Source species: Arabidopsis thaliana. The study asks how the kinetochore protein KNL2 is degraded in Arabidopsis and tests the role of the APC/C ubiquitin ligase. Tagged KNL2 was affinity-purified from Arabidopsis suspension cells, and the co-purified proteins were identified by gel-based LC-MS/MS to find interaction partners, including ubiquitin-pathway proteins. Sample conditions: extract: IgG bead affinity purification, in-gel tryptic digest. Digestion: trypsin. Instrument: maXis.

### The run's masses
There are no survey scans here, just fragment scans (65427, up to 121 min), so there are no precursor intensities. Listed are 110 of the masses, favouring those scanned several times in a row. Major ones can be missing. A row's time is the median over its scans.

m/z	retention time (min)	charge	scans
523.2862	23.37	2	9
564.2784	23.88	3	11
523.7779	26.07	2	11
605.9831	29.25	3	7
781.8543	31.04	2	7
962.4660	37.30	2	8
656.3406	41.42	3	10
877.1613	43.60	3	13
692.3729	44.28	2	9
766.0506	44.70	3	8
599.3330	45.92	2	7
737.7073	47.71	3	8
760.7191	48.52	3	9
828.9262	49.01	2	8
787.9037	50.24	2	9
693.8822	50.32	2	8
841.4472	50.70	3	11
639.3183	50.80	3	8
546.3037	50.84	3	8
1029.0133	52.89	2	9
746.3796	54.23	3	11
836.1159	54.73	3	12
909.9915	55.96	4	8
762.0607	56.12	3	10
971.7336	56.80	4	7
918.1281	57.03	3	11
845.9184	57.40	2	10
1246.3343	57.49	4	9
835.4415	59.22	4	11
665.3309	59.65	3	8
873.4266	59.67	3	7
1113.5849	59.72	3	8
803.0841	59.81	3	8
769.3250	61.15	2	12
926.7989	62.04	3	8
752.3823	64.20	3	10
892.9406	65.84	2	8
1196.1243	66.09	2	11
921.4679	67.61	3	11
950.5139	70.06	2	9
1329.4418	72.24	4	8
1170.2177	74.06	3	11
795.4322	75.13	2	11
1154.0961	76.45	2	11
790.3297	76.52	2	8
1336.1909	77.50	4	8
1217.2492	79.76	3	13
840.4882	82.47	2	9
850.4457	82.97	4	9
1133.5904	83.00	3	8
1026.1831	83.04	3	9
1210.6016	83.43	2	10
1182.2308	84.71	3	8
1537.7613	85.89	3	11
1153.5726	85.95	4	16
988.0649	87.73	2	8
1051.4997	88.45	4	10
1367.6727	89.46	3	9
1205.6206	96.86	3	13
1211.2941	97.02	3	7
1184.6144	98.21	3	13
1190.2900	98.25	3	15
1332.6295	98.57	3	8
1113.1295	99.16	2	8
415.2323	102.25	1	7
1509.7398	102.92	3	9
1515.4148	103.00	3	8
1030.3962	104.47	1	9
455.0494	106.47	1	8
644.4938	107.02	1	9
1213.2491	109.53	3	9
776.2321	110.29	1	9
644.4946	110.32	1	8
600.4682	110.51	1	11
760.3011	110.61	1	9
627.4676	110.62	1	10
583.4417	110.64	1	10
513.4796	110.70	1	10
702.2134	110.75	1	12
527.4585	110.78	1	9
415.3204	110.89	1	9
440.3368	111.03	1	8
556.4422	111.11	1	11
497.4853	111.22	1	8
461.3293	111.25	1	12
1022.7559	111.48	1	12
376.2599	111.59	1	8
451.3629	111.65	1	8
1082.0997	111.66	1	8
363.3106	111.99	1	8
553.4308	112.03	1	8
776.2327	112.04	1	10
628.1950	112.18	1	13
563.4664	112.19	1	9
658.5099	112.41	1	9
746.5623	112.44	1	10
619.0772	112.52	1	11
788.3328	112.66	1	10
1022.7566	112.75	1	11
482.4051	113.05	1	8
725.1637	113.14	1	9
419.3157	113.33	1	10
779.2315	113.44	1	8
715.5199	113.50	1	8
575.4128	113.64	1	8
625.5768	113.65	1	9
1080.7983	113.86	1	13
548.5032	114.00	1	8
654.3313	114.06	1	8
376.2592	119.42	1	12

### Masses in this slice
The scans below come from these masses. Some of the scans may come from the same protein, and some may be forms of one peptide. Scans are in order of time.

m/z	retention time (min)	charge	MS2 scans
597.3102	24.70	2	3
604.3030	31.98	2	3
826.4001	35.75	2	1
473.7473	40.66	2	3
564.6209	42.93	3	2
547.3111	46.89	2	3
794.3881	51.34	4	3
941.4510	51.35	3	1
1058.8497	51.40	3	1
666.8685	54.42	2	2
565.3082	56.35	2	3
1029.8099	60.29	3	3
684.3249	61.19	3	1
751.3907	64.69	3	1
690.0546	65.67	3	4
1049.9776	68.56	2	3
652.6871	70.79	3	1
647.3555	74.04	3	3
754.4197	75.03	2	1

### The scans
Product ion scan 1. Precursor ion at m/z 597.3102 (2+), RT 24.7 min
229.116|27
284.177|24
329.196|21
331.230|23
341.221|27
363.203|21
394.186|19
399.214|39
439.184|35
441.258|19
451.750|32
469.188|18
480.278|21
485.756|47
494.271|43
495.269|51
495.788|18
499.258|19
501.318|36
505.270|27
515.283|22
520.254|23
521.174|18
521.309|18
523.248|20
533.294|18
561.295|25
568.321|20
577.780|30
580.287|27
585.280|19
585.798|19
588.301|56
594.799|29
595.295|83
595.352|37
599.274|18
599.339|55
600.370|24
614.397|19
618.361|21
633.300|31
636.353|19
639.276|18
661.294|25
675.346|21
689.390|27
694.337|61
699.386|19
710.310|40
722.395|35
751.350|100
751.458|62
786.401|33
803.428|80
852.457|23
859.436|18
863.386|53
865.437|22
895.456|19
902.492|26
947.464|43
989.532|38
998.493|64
Match: GFSVNKDDIAK (secure, 99%)
Source protein: Transcription elongation factor SPT6 homolog (SPT6, A8MS85)
Interpreted peaks:
229.116|27 "?"
284.177|24 "?"
329.196|21 "?"
331.230|23 "y3"
341.221|27 "?"
363.203|21 "?"
394.186|19 "?"
399.214|39 "?"
439.184|35 "?"
441.258|19 "?"
451.750|32 "y8^2"
469.188|18 "?"
480.278|21 "?"
485.756|47 "?"
494.271|43 "?"
495.269|51 "y9^2"
495.788|18 "?"
499.258|19 "?"
501.318|36 "?"
505.270|27 "?"
515.283|22 "?"
520.254|23 "?"
521.174|18 "?"
521.309|18 "?"
523.248|20 "?"
533.294|18 "?"
561.295|25 "y5"
568.321|20 "?"
577.780|30 "?"
580.287|27 "?"
585.280|19 "?"
585.798|19 "?"
588.301|56 "p-H2O^2"
594.799|29 "?"
595.295|83 "?"
595.352|37 "?"
599.274|18 "?"
599.339|55 "?"
600.370|24 "?"
614.397|19 "?"
618.361|21 "?"
633.300|31 "?"
636.353|19 "?"
639.276|18 "?"
661.294|25 "?"
675.346|21 "?"
689.390|27 "y6"
694.337|61 "?"
699.386|19 "?"
710.310|40 "?"
722.395|35 "?"
751.350|100 "?"
751.458|62 "?"
786.401|33 "y7-NH3"
803.428|80 "y7"
852.457|23 "?"
859.436|18 "?"
863.386|53 "b8"
865.437|22 "?"
895.456|19 "?"
902.492|26 "y8"
947.464|43 "?"
989.532|38 "y9"
998.493|64 "?"

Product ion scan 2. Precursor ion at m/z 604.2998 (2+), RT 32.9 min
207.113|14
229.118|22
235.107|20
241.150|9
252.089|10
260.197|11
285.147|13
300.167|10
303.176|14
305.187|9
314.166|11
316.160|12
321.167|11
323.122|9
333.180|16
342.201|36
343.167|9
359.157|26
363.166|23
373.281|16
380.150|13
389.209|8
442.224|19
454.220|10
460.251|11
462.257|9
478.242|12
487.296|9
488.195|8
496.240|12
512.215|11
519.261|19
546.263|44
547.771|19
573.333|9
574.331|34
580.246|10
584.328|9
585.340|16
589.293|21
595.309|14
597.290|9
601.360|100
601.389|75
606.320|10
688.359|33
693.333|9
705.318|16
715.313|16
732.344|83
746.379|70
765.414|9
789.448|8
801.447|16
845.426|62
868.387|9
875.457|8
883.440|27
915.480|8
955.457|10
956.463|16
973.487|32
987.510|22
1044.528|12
Match: YAQLWNEQR (probable, 90%)
Source protein: Transcription elongation factor SPT6 homolog (SPT6, A8MS85) (or a close relative)
Interpreted peaks:
207.113|14 "a2"
229.118|22 "?"
235.107|20 "b2"
241.150|9 "?"
252.089|10 "?"
260.197|11 "?"
285.147|13 "?"
300.167|10 "?"
303.176|14 "y2"
305.187|9 "?"
314.166|11 "?"
316.160|12 "?"
321.167|11 "?"
323.122|9 "?"
333.180|16 "?"
342.201|36 "?"
343.167|9 "?"
359.157|26 "?"
363.166|23 "b3"
373.281|16 "?"
380.150|13 "?"
389.209|8 "?"
442.224|19 "?"
454.220|10 "?"
460.251|11 "?"
462.257|9 "?"
478.242|12 "y7-H2O^2"
487.296|9 "?"
488.195|8 "?"
496.240|12 "?"
512.215|11 "?"
519.261|19 "?"
546.263|44 "y4"
547.771|19 "?"
573.333|9 "?"
574.331|34 "?"
580.246|10 "?"
584.328|9 "?"
585.340|16 "?"
589.293|21 "?"
595.309|14 "?"
597.290|9 "?"
601.360|100 "?"
601.389|75 "?"
606.320|10 "?"
688.359|33 "?"
693.333|9 "?"
705.318|16 "?"
715.313|16 "y5-NH3"
732.344|83 "y5"
746.379|70 "?"
765.414|9 "?"
789.448|8 "?"
801.447|16 "?"
845.426|62 "y6"
868.387|9 "?"
875.457|8 "?"
883.440|27 "?"
915.480|8 "?"
955.457|10 "y7-H2O"
956.463|16 "y7-NH3"
973.487|32 "y7"
987.510|22 "?"
1044.528|12 "y8"

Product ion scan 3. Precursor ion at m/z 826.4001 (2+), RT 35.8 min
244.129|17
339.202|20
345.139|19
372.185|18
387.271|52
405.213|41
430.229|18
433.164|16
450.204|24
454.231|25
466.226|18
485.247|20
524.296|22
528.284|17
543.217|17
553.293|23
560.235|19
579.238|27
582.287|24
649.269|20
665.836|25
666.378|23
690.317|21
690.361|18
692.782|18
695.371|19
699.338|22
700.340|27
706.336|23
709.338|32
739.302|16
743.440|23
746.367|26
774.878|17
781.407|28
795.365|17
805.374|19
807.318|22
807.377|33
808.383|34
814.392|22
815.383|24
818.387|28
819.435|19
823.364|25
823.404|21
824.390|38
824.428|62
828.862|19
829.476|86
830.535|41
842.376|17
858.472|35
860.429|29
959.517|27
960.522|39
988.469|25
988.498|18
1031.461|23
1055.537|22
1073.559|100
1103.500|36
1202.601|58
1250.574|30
Match: FSSQENTDDQILVR (secure, 99%)
Source protein: Brefeldin A-inhibited guanine nucleotide-exchange protein 1 (BIG1, F4JSZ5)
Interpreted peaks:
244.129|17 "?"
339.202|20 "?"
345.139|19 "internal SQE"
372.185|18 "?"
387.271|52 "y3"
405.213|41 "?"
430.229|18 "?"
433.164|16 "b4-NH3"
450.204|24 "b4"
454.231|25 "?"
466.226|18 "?"
485.247|20 "?"
524.296|22 "?"
528.284|17 "y9-H2O^2"
543.217|17 "?"
553.293|23 "?"
560.235|19 "?"
579.238|27 "b5"
582.287|24 "?"
649.269|20 "?"
665.836|25 "y11^2"
666.378|23 "?"
690.317|21 "?"
690.361|18 "?"
692.782|18 "?"
695.371|19 "?"
699.338|22 "?"
700.340|27 "y12-H2O^2"
706.336|23 "?"
709.338|32 "y12^2"
739.302|16 "?"
743.440|23 "y6"
746.367|26 "?"
774.878|17 "?"
781.407|28 "?"
795.365|17 "?"
805.374|19 "?"
807.318|22 "?"
807.377|33 "?"
808.383|34 "?"
814.392|22 "?"
815.383|24 "?"
818.387|28 "?"
819.435|19 "?"
823.364|25 "?"
823.404|21 "?"
824.390|38 "?"
824.428|62 "?"
828.862|19 "?"
829.476|86 "?"
830.535|41 "?"
842.376|17 "?"
858.472|35 "y7"
860.429|29 "?"
959.517|27 "y8"
960.522|39 "?"
988.469|25 "?"
988.498|18 "?"
1031.461|23 "?"
1055.537|22 "y9-H2O"
1073.559|100 "y9"
1103.500|36 "?"
1202.601|58 "y10"
1250.574|30 "?"

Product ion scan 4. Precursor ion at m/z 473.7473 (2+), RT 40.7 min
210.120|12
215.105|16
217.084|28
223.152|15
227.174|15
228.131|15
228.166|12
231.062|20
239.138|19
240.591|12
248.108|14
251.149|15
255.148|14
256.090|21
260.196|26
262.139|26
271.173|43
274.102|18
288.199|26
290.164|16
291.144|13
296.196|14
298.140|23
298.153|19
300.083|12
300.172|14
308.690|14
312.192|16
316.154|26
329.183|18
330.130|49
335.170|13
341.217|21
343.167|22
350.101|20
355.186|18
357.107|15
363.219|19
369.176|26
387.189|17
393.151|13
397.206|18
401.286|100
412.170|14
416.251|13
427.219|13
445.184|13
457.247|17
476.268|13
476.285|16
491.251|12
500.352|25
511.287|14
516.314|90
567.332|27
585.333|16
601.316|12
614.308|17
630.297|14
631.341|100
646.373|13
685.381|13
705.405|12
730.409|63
Match: SEVDDLLR (favoured, 65%)
Source protein: Transcription elongation factor SPT6 homolog (SPT6, A8MS85), if the peptide is right
Interpreted peaks:
210.120|12 "?"
215.105|16 "?"
217.084|28 "b2"
223.152|15 "?"
227.174|15 "?"
228.131|15 "?"
228.166|12 "?"
231.062|20 "?"
239.138|19 "?"
240.591|12 "?"
248.108|14 "?"
251.149|15 "?"
255.148|14 "?"
256.090|21 "?"
260.196|26 "?"
262.139|26 "?"
271.173|43 "y2-NH3"
274.102|18 "?"
288.199|26 "y2"
290.164|16 "?"
291.144|13 "?"
296.196|14 "?"
298.140|23 "b3-H2O"
298.153|19 "?"
300.083|12 "?"
300.172|14 "?"
308.690|14 "?"
312.192|16 "?"
316.154|26 "b3"
329.183|18 "?"
330.130|49 "internal VDD"
335.170|13 "?"
341.217|21 "?"
343.167|22 "?"
350.101|20 "?"
355.186|18 "?"
357.107|15 "?"
363.219|19 "?"
369.176|26 "?"
387.189|17 "?"
393.151|13 "?"
397.206|18 "?"
401.286|100 "y3"
412.170|14 "?"
416.251|13 "?"
427.219|13 "?"
445.184|13 "?"
457.247|17 "?"
476.268|13 "?"
476.285|16 "?"
491.251|12 "?"
500.352|25 "?"
511.287|14 "?"
516.314|90 "y4"
567.332|27 "?"
585.333|16 "?"
601.316|12 "?"
614.308|17 "y5-NH3"
630.297|14 "?"
631.341|100 "y5"
646.373|13 "?"
685.381|13 "?"
705.405|12 "?"
730.409|63 "y6"

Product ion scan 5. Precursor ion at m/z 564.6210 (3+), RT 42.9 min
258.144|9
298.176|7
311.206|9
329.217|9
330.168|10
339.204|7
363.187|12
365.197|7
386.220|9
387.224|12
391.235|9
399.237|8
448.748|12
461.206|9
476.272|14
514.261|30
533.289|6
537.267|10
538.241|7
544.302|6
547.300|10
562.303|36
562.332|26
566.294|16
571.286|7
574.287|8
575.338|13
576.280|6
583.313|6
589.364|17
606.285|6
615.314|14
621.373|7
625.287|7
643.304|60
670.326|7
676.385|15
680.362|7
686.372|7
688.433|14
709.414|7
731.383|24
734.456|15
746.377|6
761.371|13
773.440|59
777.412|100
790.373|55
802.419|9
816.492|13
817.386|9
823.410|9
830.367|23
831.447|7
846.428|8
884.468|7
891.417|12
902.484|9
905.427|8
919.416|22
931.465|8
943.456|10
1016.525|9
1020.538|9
Match: RLEDEFEPTVLSEK (secure, 99%)
Source protein: Transcription elongation factor SPT6 homolog (SPT6, A8MS85)
Interpreted peaks:
258.144|9 "y2-H2O"
298.176|7 "internal PTV"
311.206|9 "?"
329.217|9 "?"
330.168|10 "internal LSE"
339.204|7 "?"
363.187|12 "y3"
365.197|7 "?"
386.220|9 "?"
387.224|12 "y7^2"
391.235|9 "?"
399.237|8 "b3"
448.748|12 "?"
461.206|9 "?"
476.272|14 "y4"
514.261|30 "b4"
533.289|6 "?"
537.267|10 "?"
538.241|7 "?"
544.302|6 "?"
547.300|10 "?"
562.303|36 "?"
562.332|26 "?"
566.294|16 "?"
571.286|7 "?"
574.287|8 "?"
575.338|13 "y5"
576.280|6 "?"
583.313|6 "?"
589.364|17 "?"
606.285|6 "?"
615.314|14 "?"
621.373|7 "?"
625.287|7 "?"
643.304|60 "b5"
670.326|7 "?"
676.385|15 "y6"
680.362|7 "?"
686.372|7 "?"
688.433|14 "?"
709.414|7 "?"
731.383|24 "?"
734.456|15 "?"
746.377|6 "?"
761.371|13 "?"
773.440|59 "y7"
777.412|100 "?"
790.373|55 "b6"
802.419|9 "?"
816.492|13 "?"
817.386|9 "?"
823.410|9 "?"
830.367|23 "?"
831.447|7 "?"
846.428|8 "p^2"
884.468|7 "y8-H2O"
891.417|12 "a7"
902.484|9 "y8"
905.427|8 "?"
919.416|22 "b7"
931.465|8 "?"
943.456|10 "?"
1016.525|9 "?"
1020.538|9 "?"

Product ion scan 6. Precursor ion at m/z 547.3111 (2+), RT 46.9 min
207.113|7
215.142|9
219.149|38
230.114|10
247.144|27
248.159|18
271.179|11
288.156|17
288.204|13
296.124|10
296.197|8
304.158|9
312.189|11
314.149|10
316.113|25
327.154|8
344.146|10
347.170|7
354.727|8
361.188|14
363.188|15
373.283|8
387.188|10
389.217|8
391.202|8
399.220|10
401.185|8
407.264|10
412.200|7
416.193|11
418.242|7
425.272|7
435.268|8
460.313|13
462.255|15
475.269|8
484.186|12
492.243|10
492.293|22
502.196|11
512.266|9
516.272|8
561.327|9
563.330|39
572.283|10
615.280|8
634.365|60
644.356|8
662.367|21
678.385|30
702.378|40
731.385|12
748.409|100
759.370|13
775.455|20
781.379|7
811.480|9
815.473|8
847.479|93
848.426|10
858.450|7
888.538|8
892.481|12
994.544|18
Match: VFVNAAGFLR (secure, 99%)
Source protein: Transcription elongation factor SPT6 homolog (SPT6, A8MS85) (or a close relative)
Interpreted peaks:
207.113|7 "?"
215.142|9 "?"
219.149|38 "a2"
230.114|10 "?"
247.144|27 "b2"
248.159|18 "?"
271.179|11 "y2-NH3"
288.156|17 "?"
288.204|13 "y2"
296.124|10 "?"
296.197|8 "?"
304.158|9 "?"
312.189|11 "?"
314.149|10 "internal NAAG"
316.113|25 "?"
327.154|8 "?"
344.146|10 "?"
347.170|7 "internal AAGF"
354.727|8 "?"
361.188|14 "internal FVN"
363.188|15 "?"
373.283|8 "?"
387.188|10 "?"
389.217|8 "internal AGFL"
391.202|8 "?"
399.220|10 "?"
401.185|8 "?"
407.264|10 "?"
412.200|7 "?"
416.193|11 "?"
418.242|7 "y3-NH3"
425.272|7 "?"
435.268|8 "y3"
460.313|13 "?"
462.255|15 "?"
475.269|8 "y4-NH3"
484.186|12 "?"
492.243|10 "?"
492.293|22 "y4"
502.196|11 "?"
512.266|9 "?"
516.272|8 "?"
561.327|9 "?"
563.330|39 "y5"
572.283|10 "?"
615.280|8 "?"
634.365|60 "y6"
644.356|8 "?"
662.367|21 "?"
678.385|30 "?"
702.378|40 "?"
731.385|12 "y7-NH3"
748.409|100 "y7"
759.370|13 "?"
775.455|20 "?"
781.379|7 "?"
811.480|9 "?"
815.473|8 "?"
847.479|93 "y8"
848.426|10 "?"
858.450|7 "?"
888.538|8 "?"
892.481|12 "?"
994.544|18 "y9"

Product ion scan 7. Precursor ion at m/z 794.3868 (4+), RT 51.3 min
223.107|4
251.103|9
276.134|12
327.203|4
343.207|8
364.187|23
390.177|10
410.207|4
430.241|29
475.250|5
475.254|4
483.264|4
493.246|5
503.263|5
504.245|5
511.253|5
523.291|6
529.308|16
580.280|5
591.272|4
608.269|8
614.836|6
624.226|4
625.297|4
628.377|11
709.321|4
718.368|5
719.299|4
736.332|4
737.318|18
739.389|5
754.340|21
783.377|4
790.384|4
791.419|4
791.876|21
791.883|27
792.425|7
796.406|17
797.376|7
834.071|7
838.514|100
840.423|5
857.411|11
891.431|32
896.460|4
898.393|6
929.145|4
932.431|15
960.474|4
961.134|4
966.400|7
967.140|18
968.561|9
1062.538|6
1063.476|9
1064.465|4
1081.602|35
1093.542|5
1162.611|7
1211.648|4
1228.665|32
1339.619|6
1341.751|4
Match: FQNITADQATEYLSDKDFGESIVRPSSR (probable, 90%)
Source protein: Transcription elongation factor SPT6 homolog (SPT6, A8MS85)
Interpreted peaks:
223.107|4 "?"
251.103|9 "?"
276.134|12 "b2"
327.203|4 "?"
343.207|8 "?"
364.187|23 "?"
390.177|10 "b3"
410.207|4 "?"
430.241|29 "?"
475.250|5 "?"
475.254|4 "?"
483.264|4 "?"
493.246|5 "?"
503.263|5 "b4"
504.245|5 "?"
511.253|5 "?"
523.291|6 "?"
529.308|16 "?"
580.280|5 "?"
591.272|4 "?"
608.269|8 "?"
614.836|6 "?"
624.226|4 "?"
625.297|4 "?"
628.377|11 "?"
709.321|4 "?"
718.368|5 "?"
719.299|4 "?"
736.332|4 "?"
737.318|18 "?"
739.389|5 "y13^2"
754.340|21 "?"
783.377|4 "?"
790.384|4 "?"
791.419|4 "?"
791.876|21 "?"
791.883|27 "?"
792.425|7 "?"
796.406|17 "?"
797.376|7 "?"
834.071|7 "y22^3"
838.514|100 "?"
840.423|5 "y15^2"
857.411|11 "?"
891.431|32 "y24^3"
896.460|4 "?"
898.393|6 "?"
929.145|4 "?"
932.431|15 "?"
960.474|4 "?"
961.134|4 "?"
966.400|7 "?"
967.140|18 "y26^3"
968.561|9 "?"
1062.538|6 "?"
1063.476|9 "?"
1064.465|4 "?"
1081.602|35 "?"
1093.542|5 "y19^2"
1162.611|7 "?"
1211.648|4 "?"
1228.665|32 "?"
1339.619|6 "?"
1341.751|4 "?"

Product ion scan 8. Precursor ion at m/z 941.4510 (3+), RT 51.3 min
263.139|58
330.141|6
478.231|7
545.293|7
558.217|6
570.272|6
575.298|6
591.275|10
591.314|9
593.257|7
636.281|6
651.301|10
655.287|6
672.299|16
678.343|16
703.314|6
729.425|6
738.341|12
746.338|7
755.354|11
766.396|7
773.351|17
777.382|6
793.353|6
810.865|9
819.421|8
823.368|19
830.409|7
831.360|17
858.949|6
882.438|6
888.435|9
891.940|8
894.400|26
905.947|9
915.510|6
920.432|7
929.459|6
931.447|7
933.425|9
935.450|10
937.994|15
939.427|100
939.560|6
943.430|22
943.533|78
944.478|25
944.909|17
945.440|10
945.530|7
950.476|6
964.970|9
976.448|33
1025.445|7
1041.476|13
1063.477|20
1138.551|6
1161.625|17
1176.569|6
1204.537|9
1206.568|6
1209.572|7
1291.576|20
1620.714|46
Match: IEHLQLLGEGAPSDASYFASTETEEK (probable, 90%)
Source protein: Brefeldin A-inhibited guanine nucleotide-exchange protein 1 (BIG1, F4JSZ5)
Interpreted peaks:
263.139|58 "?"
330.141|6 "?"
478.231|7 "?"
545.293|7 "?"
558.217|6 "?"
570.272|6 "?"
575.298|6 "?"
591.275|10 "?"
591.314|9 "?"
593.257|7 "?"
636.281|6 "?"
651.301|10 "?"
655.287|6 "?"
672.299|16 "?"
678.343|16 "?"
703.314|6 "?"
729.425|6 "?"
738.341|12 "?"
746.338|7 "?"
755.354|11 "?"
766.396|7 "b15^2"
773.351|17 "?"
777.382|6 "?"
793.353|6 "?"
810.865|9 "?"
819.421|8 "?"
823.368|19 "y7"
830.409|7 "?"
831.360|17 "y15^2"
858.949|6 "?"
882.438|6 "b17-H2O^2"
888.435|9 "?"
891.940|8 "?"
894.400|26 "y8"
905.947|9 "?"
915.510|6 "?"
920.432|7 "?"
929.459|6 "?"
931.447|7 "?"
933.425|9 "?"
935.450|10 "p-H2O^3"
937.994|15 "?"
939.427|100 "?"
939.560|6 "?"
943.430|22 "?"
943.533|78 "?"
944.478|25 "?"
944.909|17 "?"
945.440|10 "?"
945.530|7 "?"
950.476|6 "?"
964.970|9 "b18^2"
976.448|33 "?"
1025.445|7 "?"
1041.476|13 "y9"
1063.477|20 "?"
1138.551|6 "?"
1161.625|17 "b11"
1176.569|6 "?"
1204.537|9 "y10"
1206.568|6 "?"
1209.572|7 "b23^2"
1291.576|20 "y11"
1620.714|46 "?"

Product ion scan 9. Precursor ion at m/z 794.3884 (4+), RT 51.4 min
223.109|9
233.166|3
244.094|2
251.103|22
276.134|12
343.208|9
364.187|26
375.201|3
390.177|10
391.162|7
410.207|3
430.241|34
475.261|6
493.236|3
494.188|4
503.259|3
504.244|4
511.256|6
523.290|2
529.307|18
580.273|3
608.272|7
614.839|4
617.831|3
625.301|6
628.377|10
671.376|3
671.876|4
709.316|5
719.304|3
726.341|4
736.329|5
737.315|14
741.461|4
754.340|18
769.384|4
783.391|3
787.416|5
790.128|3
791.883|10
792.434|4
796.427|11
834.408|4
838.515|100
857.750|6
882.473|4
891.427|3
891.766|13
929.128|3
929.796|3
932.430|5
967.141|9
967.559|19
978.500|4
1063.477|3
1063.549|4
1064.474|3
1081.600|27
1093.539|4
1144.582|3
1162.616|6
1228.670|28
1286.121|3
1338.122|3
Same precursor as scan 7 and at about the same time. Recurring here: that scan's b2, b3, b4, y19^2, y24^3 and y26^3.
Match: FQNITADQATEYLSDKDFGESIVRPSSR (probable, 90%)
Source protein: Transcription elongation factor SPT6 homolog (SPT6, A8MS85)
Interpreted peaks:
223.109|9 "?"
233.166|3 "?"
244.094|2 "?"
251.103|22 "?"
276.134|12 "b2"
343.208|9 "?"
364.187|26 "?"
375.201|3 "?"
390.177|10 "b3"
391.162|7 "?"
410.207|3 "?"
430.241|34 "?"
475.261|6 "?"
493.236|3 "?"
494.188|4 "?"
503.259|3 "b4"
504.244|4 "?"
511.256|6 "?"
523.290|2 "?"
529.307|18 "?"
580.273|3 "?"
608.272|7 "?"
614.839|4 "?"
617.831|3 "y11^2"
625.301|6 "?"
628.377|10 "?"
671.376|3 "?"
671.876|4 "?"
709.316|5 "?"
719.304|3 "?"
726.341|4 "?"
736.329|5 "?"
737.315|14 "?"
741.461|4 "?"
754.340|18 "?"
769.384|4 "?"
783.391|3 "?"
787.416|5 "?"
790.128|3 "p-NH3^4"
791.883|10 "?"
792.434|4 "?"
796.427|11 "?"
834.408|4 "?"
838.515|100 "?"
857.750|6 "y23^3"
882.473|4 "?"
891.427|3 "y24^3"
891.766|13 "?"
929.128|3 "y25^3"
929.796|3 "?"
932.430|5 "?"
967.141|9 "y26^3"
967.559|19 "?"
978.500|4 "y17^2"
1063.477|3 "?"
1063.549|4 "?"
1064.474|3 "b19-NH3^2"
1081.600|27 "?"
1093.539|4 "y19^2"
1144.582|3 "?"
1162.616|6 "?"
1228.670|28 "?"
1286.121|3 "y23^2"
1338.122|3 "?"

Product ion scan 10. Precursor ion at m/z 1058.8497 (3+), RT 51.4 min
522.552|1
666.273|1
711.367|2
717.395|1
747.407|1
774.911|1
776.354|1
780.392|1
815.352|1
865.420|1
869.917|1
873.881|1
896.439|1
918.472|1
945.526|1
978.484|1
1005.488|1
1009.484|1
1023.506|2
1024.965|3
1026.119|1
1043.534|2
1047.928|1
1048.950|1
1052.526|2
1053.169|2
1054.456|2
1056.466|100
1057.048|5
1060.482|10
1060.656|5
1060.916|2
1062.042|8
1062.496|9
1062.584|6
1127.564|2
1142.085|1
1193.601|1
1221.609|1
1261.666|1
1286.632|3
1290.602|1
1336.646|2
Match: FQNITADQATEYLSDKDFGESIVRPSSR (uncertain, 60%)
Source protein: Transcription elongation factor SPT6 homolog (SPT6, A8MS85), if the peptide is right
Interpreted peaks:
522.552|1 "?"
666.273|1 "?"
711.367|2 "?"
717.395|1 "?"
747.407|1 "?"
774.911|1 "?"
776.354|1 "?"
780.392|1 "?"
815.352|1 "?"
865.420|1 "?"
869.917|1 "?"
873.881|1 "?"
896.439|1 "?"
918.472|1 "?"
945.526|1 "?"
978.484|1 "y17^2"
1005.488|1 "?"
1009.484|1 "?"
1023.506|2 "?"
1024.965|3 "?"
1026.119|1 "?"
1043.534|2 "?"
1047.928|1 "?"
1048.950|1 "?"
1052.526|2 "?"
1053.169|2 "p-NH3^3"
1054.456|2 "?"
1056.466|100 "?"
1057.048|5 "?"
1060.482|10 "?"
1060.656|5 "?"
1060.916|2 "?"
1062.042|8 "?"
1062.496|9 "?"
1062.584|6 "?"
1127.564|2 "?"
1142.085|1 "?"
1193.601|1 "?"
1221.609|1 "?"
1261.666|1 "?"
1286.632|3 "?"
1290.602|1 "?"
1336.646|2 "y24^2"

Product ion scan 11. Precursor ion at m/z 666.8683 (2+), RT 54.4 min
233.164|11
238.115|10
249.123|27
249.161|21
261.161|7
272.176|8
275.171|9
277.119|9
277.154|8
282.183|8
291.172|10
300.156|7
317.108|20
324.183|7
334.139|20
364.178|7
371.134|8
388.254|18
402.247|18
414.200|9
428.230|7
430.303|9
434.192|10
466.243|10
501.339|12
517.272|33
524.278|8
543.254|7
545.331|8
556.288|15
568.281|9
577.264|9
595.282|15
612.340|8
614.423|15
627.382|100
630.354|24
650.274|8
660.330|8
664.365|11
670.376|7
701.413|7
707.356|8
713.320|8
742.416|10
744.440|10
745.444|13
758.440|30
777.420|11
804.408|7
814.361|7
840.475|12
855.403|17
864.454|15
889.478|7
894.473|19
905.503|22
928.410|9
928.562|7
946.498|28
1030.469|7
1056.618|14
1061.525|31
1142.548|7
Match: FEGAQWLLIQK (probable, 90%)
Source protein: Transcription elongation factor SPT6 homolog (SPT6, A8MS85)
Interpreted peaks:
233.164|11 "?"
238.115|10 "?"
249.123|27 "a2"
249.161|21 "?"
261.161|7 "?"
272.176|8 "?"
275.171|9 "y2"
277.119|9 "b2"
277.154|8 "?"
282.183|8 "?"
291.172|10 "?"
300.156|7 "?"
317.108|20 "?"
324.183|7 "?"
334.139|20 "b3"
364.178|7 "?"
371.134|8 "?"
388.254|18 "y3"
402.247|18 "?"
414.200|9 "?"
428.230|7 "?"
430.303|9 "?"
434.192|10 "?"
466.243|10 "?"
501.339|12 "y4"
517.272|33 "?"
524.278|8 "?"
543.254|7 "?"
545.331|8 "?"
556.288|15 "?"
568.281|9 "?"
577.264|9 "?"
595.282|15 "?"
612.340|8 "?"
614.423|15 "y5"
627.382|100 "?"
630.354|24 "?"
650.274|8 "?"
660.330|8 "?"
664.365|11 "?"
670.376|7 "?"
701.413|7 "?"
707.356|8 "?"
713.320|8 "?"
742.416|10 "?"
744.440|10 "?"
745.444|13 "?"
758.440|30 "?"
777.420|11 "?"
804.408|7 "?"
814.361|7 "?"
840.475|12 "?"
855.403|17 "?"
864.454|15 "?"
889.478|7 "?"
894.473|19 "?"
905.503|22 "?"
928.410|9 "?"
928.562|7 "y7"
946.498|28 "?"
1030.469|7 "?"
1056.618|14 "y9"
1061.525|31 "?"
1142.548|7 "?"

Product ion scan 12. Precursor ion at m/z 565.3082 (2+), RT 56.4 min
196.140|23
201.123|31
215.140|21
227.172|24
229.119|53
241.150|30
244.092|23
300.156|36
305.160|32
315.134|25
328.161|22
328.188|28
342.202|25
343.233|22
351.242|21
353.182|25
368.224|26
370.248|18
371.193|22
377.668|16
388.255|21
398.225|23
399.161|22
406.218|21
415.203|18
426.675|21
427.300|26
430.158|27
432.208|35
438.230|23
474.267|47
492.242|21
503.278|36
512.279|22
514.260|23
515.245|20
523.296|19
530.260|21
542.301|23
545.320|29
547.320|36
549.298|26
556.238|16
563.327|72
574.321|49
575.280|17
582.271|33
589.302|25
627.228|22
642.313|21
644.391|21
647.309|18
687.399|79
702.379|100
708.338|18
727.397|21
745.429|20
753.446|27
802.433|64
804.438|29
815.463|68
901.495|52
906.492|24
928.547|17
Match: DIVDLADQLK (secure, 99%)
Source protein: Transcription elongation factor SPT6 homolog (SPT6, A8MS85)
Interpreted peaks:
196.140|23 "?"
201.123|31 "a2"
215.140|21 "?"
227.172|24 "?"
229.119|53 "b2"
241.150|30 "?"
244.092|23 "?"
300.156|36 "internal DLA"
305.160|32 "?"
315.134|25 "?"
328.161|22 "?"
328.188|28 "b3"
342.202|25 "?"
343.233|22 "?"
351.242|21 "?"
353.182|25 "?"
368.224|26 "?"
370.248|18 "y3-H2O"
371.193|22 "?"
377.668|16 "?"
388.255|21 "y3"
398.225|23 "?"
399.161|22 "?"
406.218|21 "?"
415.203|18 "?"
426.675|21 "?"
427.300|26 "?"
430.158|27 "?"
432.208|35 "?"
438.230|23 "?"
474.267|47 "?"
492.242|21 "?"
503.278|36 "y4"
512.279|22 "?"
514.260|23 "?"
515.245|20 "?"
523.296|19 "?"
530.260|21 "?"
542.301|23 "?"
545.320|29 "?"
547.320|36 "?"
549.298|26 "?"
556.238|16 "?"
563.327|72 "?"
574.321|49 "y5"
575.280|17 "?"
582.271|33 "?"
589.302|25 "?"
627.228|22 "?"
642.313|21 "?"
644.391|21 "?"
647.309|18 "?"
687.399|79 "y6"
702.379|100 "?"
708.338|18 "?"
727.397|21 "?"
745.429|20 "?"
753.446|27 "?"
802.433|64 "y7"
804.438|29 "?"
815.463|68 "?"
901.495|52 "y8"
906.492|24 "?"
928.547|17 "?"

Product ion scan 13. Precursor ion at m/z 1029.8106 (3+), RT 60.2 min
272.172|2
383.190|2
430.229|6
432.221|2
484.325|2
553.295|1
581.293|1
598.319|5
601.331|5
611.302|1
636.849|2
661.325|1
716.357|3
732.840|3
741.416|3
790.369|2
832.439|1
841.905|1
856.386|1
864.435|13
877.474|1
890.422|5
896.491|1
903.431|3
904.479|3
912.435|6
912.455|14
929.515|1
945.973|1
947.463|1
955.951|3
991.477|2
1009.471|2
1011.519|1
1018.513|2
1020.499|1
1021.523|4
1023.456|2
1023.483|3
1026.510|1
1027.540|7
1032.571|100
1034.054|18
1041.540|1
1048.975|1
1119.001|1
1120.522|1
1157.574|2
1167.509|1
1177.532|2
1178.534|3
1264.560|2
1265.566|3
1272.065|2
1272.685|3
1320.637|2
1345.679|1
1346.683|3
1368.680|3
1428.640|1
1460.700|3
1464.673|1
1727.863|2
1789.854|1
Match: IPFKEPSPDEEFYMISGETEDTIAEGR (probable, 90%)
Source protein: Transcription elongation factor SPT6 homolog (SPT6, A8MS85)
Interpreted peaks:
272.172|2 "?"
383.190|2 "?"
430.229|6 "?"
432.221|2 "y4"
484.325|2 "?"
553.295|1 "?"
581.293|1 "?"
598.319|5 "b5-NH3"
601.331|5 "?"
611.302|1 "?"
636.849|2 "?"
661.325|1 "?"
716.357|3 "?"
732.840|3 "?"
741.416|3 "?"
790.369|2 "b13^2"
832.439|1 "?"
841.905|1 "?"
856.386|1 "?"
864.435|13 "?"
877.474|1 "?"
890.422|5 "y8"
896.491|1 "b8"
903.431|3 "b15-H2O^2"
904.479|3 "?"
912.435|6 "b15^2"
912.455|14 "?"
929.515|1 "?"
945.973|1 "?"
947.463|1 "?"
955.951|3 "b16^2"
991.477|2 "y9"
1009.471|2 "?"
1011.519|1 "b9"
1018.513|2 "?"
1020.499|1 "?"
1021.523|4 "?"
1023.456|2 "?"
1023.483|3 "?"
1026.510|1 "?"
1027.540|7 "?"
1032.571|100 "?"
1034.054|18 "?"
1041.540|1 "?"
1048.975|1 "b18^2"
1119.001|1 "?"
1120.522|1 "y10"
1157.574|2 "?"
1167.509|1 "?"
1177.532|2 "y11"
1178.534|3 "?"
1264.560|2 "y12"
1265.566|3 "y12 M+1"
1272.065|2 "b22^2"
1272.685|3 "?"
1320.637|2 "?"
1345.679|1 "?"
1346.683|3 "?"
1368.680|3 "?"
1428.640|1 "b25^2"
1460.700|3 "?"
1464.673|1 "?"
1727.863|2 "?"
1789.854|1 "?"

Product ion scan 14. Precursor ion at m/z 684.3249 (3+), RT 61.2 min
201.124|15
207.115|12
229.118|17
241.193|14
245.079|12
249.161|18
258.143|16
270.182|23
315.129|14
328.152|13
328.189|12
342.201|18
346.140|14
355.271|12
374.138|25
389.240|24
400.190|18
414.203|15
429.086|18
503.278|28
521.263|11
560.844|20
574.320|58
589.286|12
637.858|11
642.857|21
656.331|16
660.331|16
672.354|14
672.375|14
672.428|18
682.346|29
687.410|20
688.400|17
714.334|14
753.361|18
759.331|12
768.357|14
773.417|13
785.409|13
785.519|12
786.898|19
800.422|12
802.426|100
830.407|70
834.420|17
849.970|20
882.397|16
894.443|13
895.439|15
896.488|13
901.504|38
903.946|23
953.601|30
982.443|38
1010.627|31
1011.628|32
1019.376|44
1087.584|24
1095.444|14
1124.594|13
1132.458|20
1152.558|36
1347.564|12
Relative to scan 12, this peptide measures about 921.35 Da heavier. The peaks in common include scan 12's y4, y5, y6, y7 and y8.
Match: EDFSDDGRDIVDLADQLK (probable, 90%)
Source protein: Transcription elongation factor SPT6 homolog (SPT6, A8MS85)
Interpreted peaks:
201.124|15 "?"
207.115|12 "?"
229.118|17 "?"
241.193|14 "?"
245.079|12 "b2"
249.161|18 "?"
258.143|16 "?"
270.182|23 "?"
315.129|14 "internal ADQ"
328.152|13 "?"
328.189|12 "internal DIV"
342.201|18 "?"
346.140|14 "?"
355.271|12 "?"
374.138|25 "b3-H2O"
389.240|24 "?"
400.190|18 "?"
414.203|15 "?"
429.086|18 "?"
503.278|28 "y4"
521.263|11 "?"
560.844|20 "?"
574.320|58 "y5"
589.286|12 "?"
637.858|11 "?"
642.857|21 "?"
656.331|16 "?"
660.331|16 "?"
672.354|14 "?"
672.375|14 "?"
672.428|18 "?"
682.346|29 "?"
687.410|20 "y6"
688.400|17 "?"
714.334|14 "?"
753.361|18 "?"
759.331|12 "?"
768.357|14 "?"
773.417|13 "?"
785.409|13 "y7-NH3"
785.519|12 "?"
786.898|19 "y14^2"
800.422|12 "?"
802.426|100 "y7"
830.407|70 "y15^2"
834.420|17 "?"
849.970|20 "?"
882.397|16 "?"
894.443|13 "?"
895.439|15 "y16-NH3^2"
896.488|13 "?"
901.504|38 "y8"
903.946|23 "y16^2"
953.601|30 "?"
982.443|38 "?"
1010.627|31 "?"
1011.628|32 "?"
1019.376|44 "b9-H2O"
1087.584|24 "?"
1095.444|14 "?"
1124.594|13 "?"
1132.458|20 "b10-H2O"
1152.558|36 "?"
1347.564|12 "?"
Probably co-isolated: DIQGPALALVLEK/2 at m/z 683.90, with 229.12 = b2, 389.24 = y3, 672.43 = y6, 785.52 = y7, 953.60 = y9, 1010.63 = y10

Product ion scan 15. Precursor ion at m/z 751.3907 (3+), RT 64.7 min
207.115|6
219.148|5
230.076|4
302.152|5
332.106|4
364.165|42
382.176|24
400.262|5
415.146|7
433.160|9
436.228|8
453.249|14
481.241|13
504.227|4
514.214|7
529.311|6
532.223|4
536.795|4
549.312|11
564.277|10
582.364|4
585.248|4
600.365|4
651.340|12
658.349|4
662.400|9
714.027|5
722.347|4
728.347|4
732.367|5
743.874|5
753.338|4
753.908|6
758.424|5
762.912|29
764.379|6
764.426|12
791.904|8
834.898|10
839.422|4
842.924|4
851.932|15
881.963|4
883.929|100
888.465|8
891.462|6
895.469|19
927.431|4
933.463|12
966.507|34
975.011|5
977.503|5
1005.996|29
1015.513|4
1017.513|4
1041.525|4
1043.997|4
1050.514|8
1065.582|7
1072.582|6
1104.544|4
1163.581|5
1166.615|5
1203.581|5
Match: LKDDIYEVIFQMVEEKPR (probable, 90%)
Source protein: Transcription elongation factor SPT6 homolog (SPT6, A8MS85)
Interpreted peaks:
207.115|6 "?"
219.148|5 "?"
230.076|4 "?"
302.152|5 "?"
332.106|4 "?"
364.165|42 "?"
382.176|24 "?"
400.262|5 "y3"
415.146|7 "?"
433.160|9 "?"
436.228|8 "y7-NH3^2"
453.249|14 "?"
481.241|13 "?"
504.227|4 "?"
514.214|7 "?"
529.311|6 "y4"
532.223|4 "?"
536.795|4 "?"
549.312|11 "?"
564.277|10 "?"
582.364|4 "?"
585.248|4 "?"
600.365|4 "?"
651.340|12 "?"
658.349|4 "y5"
662.400|9 "?"
714.027|5 "?"
722.347|4 "?"
728.347|4 "?"
732.367|5 "?"
743.874|5 "?"
753.338|4 "?"
753.908|6 "?"
758.424|5 "?"
762.912|29 "?"
764.379|6 "?"
764.426|12 "?"
791.904|8 "?"
834.898|10 "?"
839.422|4 "?"
842.924|4 "?"
851.932|15 "?"
881.963|4 "y14-H2O^2"
883.929|100 "?"
888.465|8 "y7"
891.462|6 "?"
895.469|19 "?"
927.431|4 "?"
933.463|12 "?"
966.507|34 "?"
975.011|5 "?"
977.503|5 "?"
1005.996|29 "y16^2"
1015.513|4 "?"
1017.513|4 "?"
1041.525|4 "?"
1043.997|4 "?"
1050.514|8 "?"
1065.582|7 "?"
1072.582|6 "?"
1104.544|4 "?"
1163.581|5 "y9"
1166.615|5 "?"
1203.581|5 "?"

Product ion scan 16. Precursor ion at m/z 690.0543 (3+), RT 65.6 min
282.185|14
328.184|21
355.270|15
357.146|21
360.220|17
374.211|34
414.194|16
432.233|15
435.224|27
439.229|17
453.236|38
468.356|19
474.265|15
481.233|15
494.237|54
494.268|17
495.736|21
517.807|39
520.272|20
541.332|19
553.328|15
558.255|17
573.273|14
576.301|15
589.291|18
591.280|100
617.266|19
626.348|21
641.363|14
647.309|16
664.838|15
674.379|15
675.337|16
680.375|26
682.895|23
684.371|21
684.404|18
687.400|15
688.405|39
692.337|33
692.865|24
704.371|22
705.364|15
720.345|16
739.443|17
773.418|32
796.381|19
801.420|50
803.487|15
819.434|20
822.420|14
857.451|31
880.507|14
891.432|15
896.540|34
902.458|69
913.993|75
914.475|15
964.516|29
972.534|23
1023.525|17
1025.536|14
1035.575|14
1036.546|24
Match: KLILEDALHAFLLPSMEK (secure, 99%)
Source protein: Transcription elongation factor SPT6 homolog (SPT6, A8MS85)
Interpreted peaks:
282.185|14 "?"
328.184|21 "?"
355.270|15 "b3"
357.146|21 "?"
360.220|17 "?"
374.211|34 "?"
414.194|16 "?"
432.233|15 "?"
435.224|27 "?"
439.229|17 "?"
453.236|38 "?"
468.356|19 "b4"
474.265|15 "?"
481.233|15 "?"
494.237|54 "y4"
494.268|17 "?"
495.736|21 "?"
517.807|39 "?"
520.272|20 "?"
541.332|19 "?"
553.328|15 "?"
558.255|17 "?"
573.273|14 "y5-H2O"
576.301|15 "?"
589.291|18 "?"
591.280|100 "y5"
617.266|19 "?"
626.348|21 "b11^2"
641.363|14 "?"
647.309|16 "?"
664.838|15 "?"
674.379|15 "b12-NH3^2"
675.337|16 "?"
680.375|26 "?"
682.895|23 "b12^2"
684.371|21 "p-NH3^3"
684.404|18 "?"
687.400|15 "?"
688.405|39 "?"
692.337|33 "?"
692.865|24 "?"
704.371|22 "y6"
705.364|15 "?"
720.345|16 "?"
739.443|17 "b13^2"
773.418|32 "?"
796.381|19 "?"
801.420|50 "?"
803.487|15 "?"
819.434|20 "?"
822.420|14 "?"
857.451|31 "y15^2"
880.507|14 "?"
891.432|15 "?"
896.540|34 "b8"
902.458|69 "?"
913.993|75 "y16^2"
914.475|15 "?"
964.516|29 "y8"
972.534|23 "?"
1023.525|17 "?"
1025.536|14 "?"
1035.575|14 "y9"
1036.546|24 "?"

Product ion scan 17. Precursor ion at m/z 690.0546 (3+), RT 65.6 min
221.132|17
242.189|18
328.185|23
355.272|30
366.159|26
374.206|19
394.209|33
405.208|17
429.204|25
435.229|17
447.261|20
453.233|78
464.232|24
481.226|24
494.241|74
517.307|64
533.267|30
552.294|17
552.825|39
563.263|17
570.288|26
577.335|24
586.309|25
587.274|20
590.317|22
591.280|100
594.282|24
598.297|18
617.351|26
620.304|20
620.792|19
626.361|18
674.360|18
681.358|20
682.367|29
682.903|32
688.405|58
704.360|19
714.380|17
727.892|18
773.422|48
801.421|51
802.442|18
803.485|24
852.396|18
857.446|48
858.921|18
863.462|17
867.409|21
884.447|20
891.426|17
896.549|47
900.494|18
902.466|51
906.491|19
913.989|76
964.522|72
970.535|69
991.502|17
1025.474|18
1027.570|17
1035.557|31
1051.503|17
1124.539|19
Same precursor as scan 16 and at about the same time. Recurring here: scan 16's b11^2, b12^2, y5, y6, y8, y9, y15^2 and y16^2.
Match: KLILEDALHAFLLPSMEK (secure, 99%)
Source protein: Transcription elongation factor SPT6 homolog (SPT6, A8MS85)
Interpreted peaks:
221.132|17 "?"
242.189|18 "b2"
328.185|23 "?"
355.272|30 "b3"
366.159|26 "?"
374.206|19 "?"
394.209|33 "?"
405.208|17 "?"
429.204|25 "?"
435.229|17 "?"
447.261|20 "?"
453.233|78 "?"
464.232|24 "?"
481.226|24 "?"
494.241|74 "?"
517.307|64 "b9^2"
533.267|30 "?"
552.294|17 "?"
552.825|39 "b10^2"
563.263|17 "?"
570.288|26 "?"
577.335|24 "?"
586.309|25 "?"
587.274|20 "?"
590.317|22 "?"
591.280|100 "y5"
594.282|24 "?"
598.297|18 "?"
617.351|26 "b11-H2O^2"
620.304|20 "?"
620.792|19 "?"
626.361|18 "b11^2"
674.360|18 "?"
681.358|20 "?"
682.367|29 "?"
682.903|32 "b12^2"
688.405|58 "?"
704.360|19 "y6"
714.380|17 "?"
727.892|18 "?"
773.422|48 "?"
801.421|51 "?"
802.442|18 "?"
803.485|24 "?"
852.396|18 "?"
857.446|48 "y15^2"
858.921|18 "?"
863.462|17 "?"
867.409|21 "?"
884.447|20 "?"
891.426|17 "?"
896.549|47 "b8"
900.494|18 "?"
902.466|51 "?"
906.491|19 "?"
913.989|76 "y16^2"
964.522|72 "y8"
970.535|69 "y17^2"
991.502|17 "?"
1025.474|18 "?"
1027.570|17 "?"
1035.557|31 "y9"
1051.503|17 "?"
1124.539|19 "?"

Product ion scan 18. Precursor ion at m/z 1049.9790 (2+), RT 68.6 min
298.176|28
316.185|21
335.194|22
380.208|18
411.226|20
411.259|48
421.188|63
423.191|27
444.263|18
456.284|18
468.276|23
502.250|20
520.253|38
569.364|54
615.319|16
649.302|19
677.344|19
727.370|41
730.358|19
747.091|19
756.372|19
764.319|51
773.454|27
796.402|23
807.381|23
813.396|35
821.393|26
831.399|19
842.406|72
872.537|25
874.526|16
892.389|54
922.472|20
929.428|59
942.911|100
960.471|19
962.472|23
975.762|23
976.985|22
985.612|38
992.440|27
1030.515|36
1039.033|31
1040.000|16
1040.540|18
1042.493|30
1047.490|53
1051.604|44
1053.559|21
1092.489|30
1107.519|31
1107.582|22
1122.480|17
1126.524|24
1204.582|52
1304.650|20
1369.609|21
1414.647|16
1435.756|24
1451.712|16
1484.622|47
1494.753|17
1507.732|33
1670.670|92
Match: TLTIGEDTFEDLDEVMDR (secure, 99%)
Source protein: Transcription elongation factor SPT6 homolog (SPT6, A8MS85)
Interpreted peaks:
298.176|28 "b3-H2O"
316.185|21 "b3"
335.194|22 "?"
380.208|18 "?"
411.226|20 "?"
411.259|48 "b4-H2O"
421.188|63 "y3"
423.191|27 "?"
444.263|18 "?"
456.284|18 "?"
468.276|23 "b5-H2O"
502.250|20 "y4-H2O"
520.253|38 "y4"
569.364|54 "?"
615.319|16 "?"
649.302|19 "y5"
677.344|19 "?"
727.370|41 "?"
730.358|19 "b7"
747.091|19 "?"
756.372|19 "?"
764.319|51 "y6"
773.454|27 "?"
796.402|23 "?"
807.381|23 "?"
813.396|35 "b8-H2O"
821.393|26 "?"
831.399|19 "b8"
842.406|72 "?"
872.537|25 "?"
874.526|16 "?"
892.389|54 "y15^2"
922.472|20 "?"
929.428|59 "?"
942.911|100 "y16^2"
960.471|19 "b9-H2O"
962.472|23 "?"
975.762|23 "?"
976.985|22 "?"
985.612|38 "?"
992.440|27 "y8"
1030.515|36 "?"
1039.033|31 "?"
1040.000|16 "?"
1040.540|18 "?"
1042.493|30 "?"
1047.490|53 "?"
1051.604|44 "?"
1053.559|21 "?"
1092.489|30 "?"
1107.519|31 "b10"
1107.582|22 "?"
1122.480|17 "?"
1126.524|24 "?"
1204.582|52 "?"
1304.650|20 "?"
1369.609|21 "y11"
1414.647|16 "?"
1435.756|24 "?"
1451.712|16 "?"
1484.622|47 "y12"
1494.753|17 "?"
1507.732|33 "?"
1670.670|92 "y14"

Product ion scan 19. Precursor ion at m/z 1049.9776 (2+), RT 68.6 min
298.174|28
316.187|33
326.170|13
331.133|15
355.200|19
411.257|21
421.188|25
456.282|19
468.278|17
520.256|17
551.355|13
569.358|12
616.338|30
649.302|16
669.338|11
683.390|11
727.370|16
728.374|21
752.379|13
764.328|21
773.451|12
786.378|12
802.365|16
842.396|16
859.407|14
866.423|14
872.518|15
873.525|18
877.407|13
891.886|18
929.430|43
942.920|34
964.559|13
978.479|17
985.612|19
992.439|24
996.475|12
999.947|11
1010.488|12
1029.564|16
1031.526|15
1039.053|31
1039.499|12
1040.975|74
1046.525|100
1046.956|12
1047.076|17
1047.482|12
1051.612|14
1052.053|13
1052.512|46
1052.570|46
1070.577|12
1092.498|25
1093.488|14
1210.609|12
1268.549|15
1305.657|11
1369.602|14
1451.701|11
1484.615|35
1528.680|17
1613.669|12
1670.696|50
The same precursor as scan 18 and at about the same time. Recurring here: that scan's y4, y5, y6, y8, y11, y12, y14 and y16^2.
Match: TLTIGEDTFEDLDEVMDR (secure, 99%)
Source protein: Transcription elongation factor SPT6 homolog (SPT6, A8MS85)
Interpreted peaks:
298.174|28 "b3-H2O"
316.187|33 "b3"
326.170|13 "?"
331.133|15 "?"
355.200|19 "?"
411.257|21 "b4-H2O"
421.188|25 "y3"
456.282|19 "?"
468.278|17 "b5-H2O"
520.256|17 "y4"
551.355|13 "?"
569.358|12 "?"
616.338|30 "?"
649.302|16 "y5"
669.338|11 "?"
683.390|11 "?"
727.370|16 "?"
728.374|21 "?"
752.379|13 "?"
764.328|21 "y6"
773.451|12 "?"
786.378|12 "?"
802.365|16 "?"
842.396|16 "?"
859.407|14 "y7-H2O"
866.423|14 "?"
872.518|15 "?"
873.525|18 "?"
877.407|13 "y7"
891.886|18 "?"
929.430|43 "?"
942.920|34 "y16^2"
964.559|13 "?"
978.479|17 "b9"
985.612|19 "?"
992.439|24 "y8"
996.475|12 "?"
999.947|11 "?"
1010.488|12 "?"
1029.564|16 "?"
1031.526|15 "?"
1039.053|31 "?"
1039.499|12 "?"
1040.975|74 "p-H2O^2"
1046.525|100 "?"
1046.956|12 "?"
1047.076|17 "?"
1047.482|12 "?"
1051.612|14 "?"
1052.053|13 "?"
1052.512|46 "?"
1052.570|46 "?"
1070.577|12 "?"
1092.498|25 "?"
1093.488|14 "?"
1210.609|12 "?"
1268.549|15 "y10"
1305.657|11 "?"
1369.602|14 "y11"
1451.701|11 "?"
1484.615|35 "y12"
1528.680|17 "?"
1613.669|12 "y13"
1670.696|50 "y14"

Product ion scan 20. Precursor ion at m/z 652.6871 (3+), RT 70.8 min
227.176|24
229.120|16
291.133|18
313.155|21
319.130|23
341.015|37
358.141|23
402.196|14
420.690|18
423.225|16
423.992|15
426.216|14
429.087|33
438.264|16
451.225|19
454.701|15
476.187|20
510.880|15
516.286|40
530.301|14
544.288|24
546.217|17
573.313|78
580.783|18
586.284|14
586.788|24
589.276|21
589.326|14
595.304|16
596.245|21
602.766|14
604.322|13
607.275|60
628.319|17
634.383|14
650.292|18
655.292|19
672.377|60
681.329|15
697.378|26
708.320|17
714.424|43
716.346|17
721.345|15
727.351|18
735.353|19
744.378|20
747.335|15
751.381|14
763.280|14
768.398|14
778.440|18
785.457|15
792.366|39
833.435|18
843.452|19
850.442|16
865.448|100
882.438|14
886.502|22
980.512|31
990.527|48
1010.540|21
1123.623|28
Match: LILEDALHAFLLPSM(+15.99)EK (probable, 90%)
Source protein: Transcription elongation factor SPT6 homolog (SPT6, A8MS85)
Interpreted peaks:
227.176|24 "b2"
229.120|16 "?"
291.133|18 "?"
313.155|21 "?"
319.130|23 "?"
341.015|37 "?"
358.141|23 "?"
402.196|14 "?"
420.690|18 "?"
423.225|16 "?"
423.992|15 "?"
426.216|14 "?"
429.087|33 "?"
438.264|16 "?"
451.225|19 "?"
454.701|15 "?"
476.187|20 "?"
510.880|15 "?"
516.286|40 "?"
530.301|14 "?"
544.288|24 "?"
546.217|17 "?"
573.313|78 "?"
580.783|18 "?"
586.284|14 "y10-NH3^2"
586.788|24 "?"
589.276|21 "y5-H2O"
589.326|14 "?"
595.304|16 "?"
596.245|21 "?"
602.766|14 "?"
604.322|13 "?"
607.275|60 "y5"
628.319|17 "?"
634.383|14 "?"
650.292|18 "?"
655.292|19 "?"
672.377|60 "?"
681.329|15 "?"
697.378|26 "?"
708.320|17 "?"
714.424|43 "?"
716.346|17 "?"
721.345|15 "?"
727.351|18 "?"
735.353|19 "?"
744.378|20 "y13^2"
747.335|15 "?"
751.381|14 "?"
763.280|14 "?"
768.398|14 "?"
778.440|18 "?"
785.457|15 "?"
792.366|39 "?"
833.435|18 "y7"
843.452|19 "?"
850.442|16 "?"
865.448|100 "y15^2"
882.438|14 "?"
886.502|22 "?"
980.512|31 "y8"
990.527|48 "?"
1010.540|21 "?"
1123.623|28 "b10"

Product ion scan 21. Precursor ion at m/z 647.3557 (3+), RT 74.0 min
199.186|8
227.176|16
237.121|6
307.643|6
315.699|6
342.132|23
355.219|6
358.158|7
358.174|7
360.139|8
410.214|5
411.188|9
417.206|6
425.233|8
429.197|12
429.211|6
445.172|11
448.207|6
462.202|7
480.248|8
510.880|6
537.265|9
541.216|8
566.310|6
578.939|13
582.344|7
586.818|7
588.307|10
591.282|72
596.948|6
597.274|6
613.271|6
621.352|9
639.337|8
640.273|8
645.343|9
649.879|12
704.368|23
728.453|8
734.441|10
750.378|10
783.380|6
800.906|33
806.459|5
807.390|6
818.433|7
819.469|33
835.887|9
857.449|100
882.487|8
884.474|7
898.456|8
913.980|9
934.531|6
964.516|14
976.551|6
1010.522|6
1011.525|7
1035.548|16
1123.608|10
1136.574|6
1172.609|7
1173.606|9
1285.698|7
Against scan 20, the neutral mass is about 15.99 Da lighter. Shared peaks include scan 20's b2 and b10. Moved by the same mass, divided by the ion's charge: scan 20's y5 to 591.28, y8 to 964.52, y15^2 to 857.45.
Match: LILEDALHAFLLPSMEK (secure, 99%)
Source protein: Transcription elongation factor SPT6 homolog (SPT6, A8MS85)
Interpreted peaks:
199.186|8 "?"
227.176|16 "b2"
237.121|6 "?"
307.643|6 "?"
315.699|6 "?"
342.132|23 "?"
355.219|6 "?"
358.158|7 "?"
358.174|7 "?"
360.139|8 "?"
410.214|5 "?"
411.188|9 "?"
417.206|6 "?"
425.233|8 "?"
429.197|12 "internal LEDA"
429.211|6 "?"
445.172|11 "internal PSME"
448.207|6 "?"
462.202|7 "?"
480.248|8 "?"
510.880|6 "?"
537.265|9 "?"
541.216|8 "?"
566.310|6 "b5-H2O"
578.939|13 "?"
582.344|7 "?"
586.818|7 "y10^2"
588.307|10 "?"
591.282|72 "y5"
596.948|6 "?"
597.274|6 "?"
613.271|6 "?"
621.352|9 "?"
639.337|8 "?"
640.273|8 "?"
645.343|9 "?"
649.879|12 "?"
704.368|23 "y6"
728.453|8 "?"
734.441|10 "?"
750.378|10 "?"
783.380|6 "?"
800.906|33 "y14^2"
806.459|5 "?"
807.390|6 "?"
818.433|7 "?"
819.469|33 "?"
835.887|9 "?"
857.449|100 "y15^2"
882.487|8 "?"
884.474|7 "?"
898.456|8 "?"
913.980|9 "y16^2"
934.531|6 "?"
964.516|14 "y8"
976.551|6 "b9"
1010.522|6 "?"
1011.525|7 "?"
1035.548|16 "y9"
1123.608|10 "b10"
1136.574|6 "?"
1172.609|7 "y10"
1173.606|9 "y10 M+1"
1285.698|7 "y11"

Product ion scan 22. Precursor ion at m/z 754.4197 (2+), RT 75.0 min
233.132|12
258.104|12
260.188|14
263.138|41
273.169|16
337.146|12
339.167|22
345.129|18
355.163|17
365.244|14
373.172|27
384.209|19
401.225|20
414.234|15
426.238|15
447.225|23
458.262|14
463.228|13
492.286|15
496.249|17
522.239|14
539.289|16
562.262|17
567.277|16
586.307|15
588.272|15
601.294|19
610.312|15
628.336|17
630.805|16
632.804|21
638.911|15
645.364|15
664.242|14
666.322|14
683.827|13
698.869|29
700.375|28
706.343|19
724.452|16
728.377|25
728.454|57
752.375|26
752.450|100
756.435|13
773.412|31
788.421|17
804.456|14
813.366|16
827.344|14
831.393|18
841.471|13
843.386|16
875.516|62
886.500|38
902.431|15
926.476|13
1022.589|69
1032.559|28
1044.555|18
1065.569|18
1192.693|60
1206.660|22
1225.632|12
Match: SEVGIFFPMLVLR (probable, 90%)
Source protein: Brefeldin A-inhibited guanine nucleotide-exchange protein 1 (BIG1, F4JSZ5)
Interpreted peaks:
233.132|12 "?"
258.104|12 "?"
260.188|14 "?"
263.138|41 "?"
273.169|16 "?"
337.146|12 "?"
339.167|22 "?"
345.129|18 "?"
355.163|17 "b4-H2O"
365.244|14 "?"
373.172|27 "b4"
384.209|19 "?"
401.225|20 "?"
414.234|15 "?"
426.238|15 "?"
447.225|23 "?"
458.262|14 "?"
463.228|13 "?"
492.286|15 "?"
496.249|17 "?"
522.239|14 "?"
539.289|16 "?"
562.262|17 "?"
567.277|16 "?"
586.307|15 "?"
588.272|15 "?"
601.294|19 "?"
610.312|15 "?"
628.336|17 "?"
630.805|16 "?"
632.804|21 "?"
638.911|15 "?"
645.364|15 "?"
664.242|14 "?"
666.322|14 "?"
683.827|13 "?"
698.869|29 "?"
700.375|28 "?"
706.343|19 "?"
724.452|16 "?"
728.377|25 "?"
728.454|57 "y6"
752.375|26 "?"
752.450|100 "?"
756.435|13 "?"
773.412|31 "?"
788.421|17 "?"
804.456|14 "?"
813.366|16 "?"
827.344|14 "?"
831.393|18 "?"
841.471|13 "?"
843.386|16 "?"
875.516|62 "y7"
886.500|38 "?"
902.431|15 "?"
926.476|13 "?"
1022.589|69 "y8"
1032.559|28 "?"
1044.555|18 "?"
1065.569|18 "?"
1192.693|60 "y10"
1206.660|22 "?"
1225.632|12 "?"

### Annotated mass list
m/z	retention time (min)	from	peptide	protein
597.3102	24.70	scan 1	GFSVNKDDIAK	SPT6
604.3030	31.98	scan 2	YAQLWNEQR	SPT6 (or a close relative)
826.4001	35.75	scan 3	FSSQENTDDQILVR	BIG1
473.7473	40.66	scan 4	SEVDDLLR (uncertain)	SPT6, if the peptide is right
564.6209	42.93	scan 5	RLEDEFEPTVLSEK	SPT6
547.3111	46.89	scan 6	VFVNAAGFLR	SPT6 (or a close relative)
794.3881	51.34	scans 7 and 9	FQNITADQATEYLSDKDFGESIVRPSSR	SPT6
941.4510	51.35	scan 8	IEHLQLLGEGAPSDASYFASTETEEK	BIG1
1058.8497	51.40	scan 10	FQNITADQATEYLSDKDFGESIVRPSSR (uncertain)	SPT6, if the peptide is right
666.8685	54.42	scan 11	FEGAQWLLIQK	SPT6
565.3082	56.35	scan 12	DIVDLADQLK	SPT6
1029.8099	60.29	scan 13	IPFKEPSPDEEFYMISGETEDTIAEGR	SPT6
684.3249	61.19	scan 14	EDFSDDGRDIVDLADQLK	SPT6
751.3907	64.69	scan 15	LKDDIYEVIFQMVEEKPR	SPT6
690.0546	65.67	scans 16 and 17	KLILEDALHAFLLPSMEK	SPT6
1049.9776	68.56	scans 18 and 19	TLTIGEDTFEDLDEVMDR	SPT6
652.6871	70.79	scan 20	LILEDALHAFLLPSM(+15.99)EK	SPT6
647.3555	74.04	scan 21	LILEDALHAFLLPSMEK	SPT6
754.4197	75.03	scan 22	SEVGIFFPMLVLR	BIG1

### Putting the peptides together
- Scans 1, 2, 5, 6, 7, 9, 11, 12, 13, 14, 15, 16, 17, 18, 19, 20 and 21: 13 peptides of Transcription elongation factor SPT6 homolog (SPT6, A8MS85). These scans cover residues 244-257, 318-328, 597-607, 644-670, 794-811, 965-974, 1078-1104, 1133-1150, 1228-1255 and 1295-1312 of its 1647 residues. 2 of the peptides could also come from a close relative. Scans 4 and 10 may belong here too.
- Scans 3, 8 and 22: 3 peptides of Brefeldin A-inhibited guanine nucleotide-exchange protein 1 (BIG1, F4JSZ5). These scans cover residues 289-302, 372-384 and 901-926 of its 1687 residues.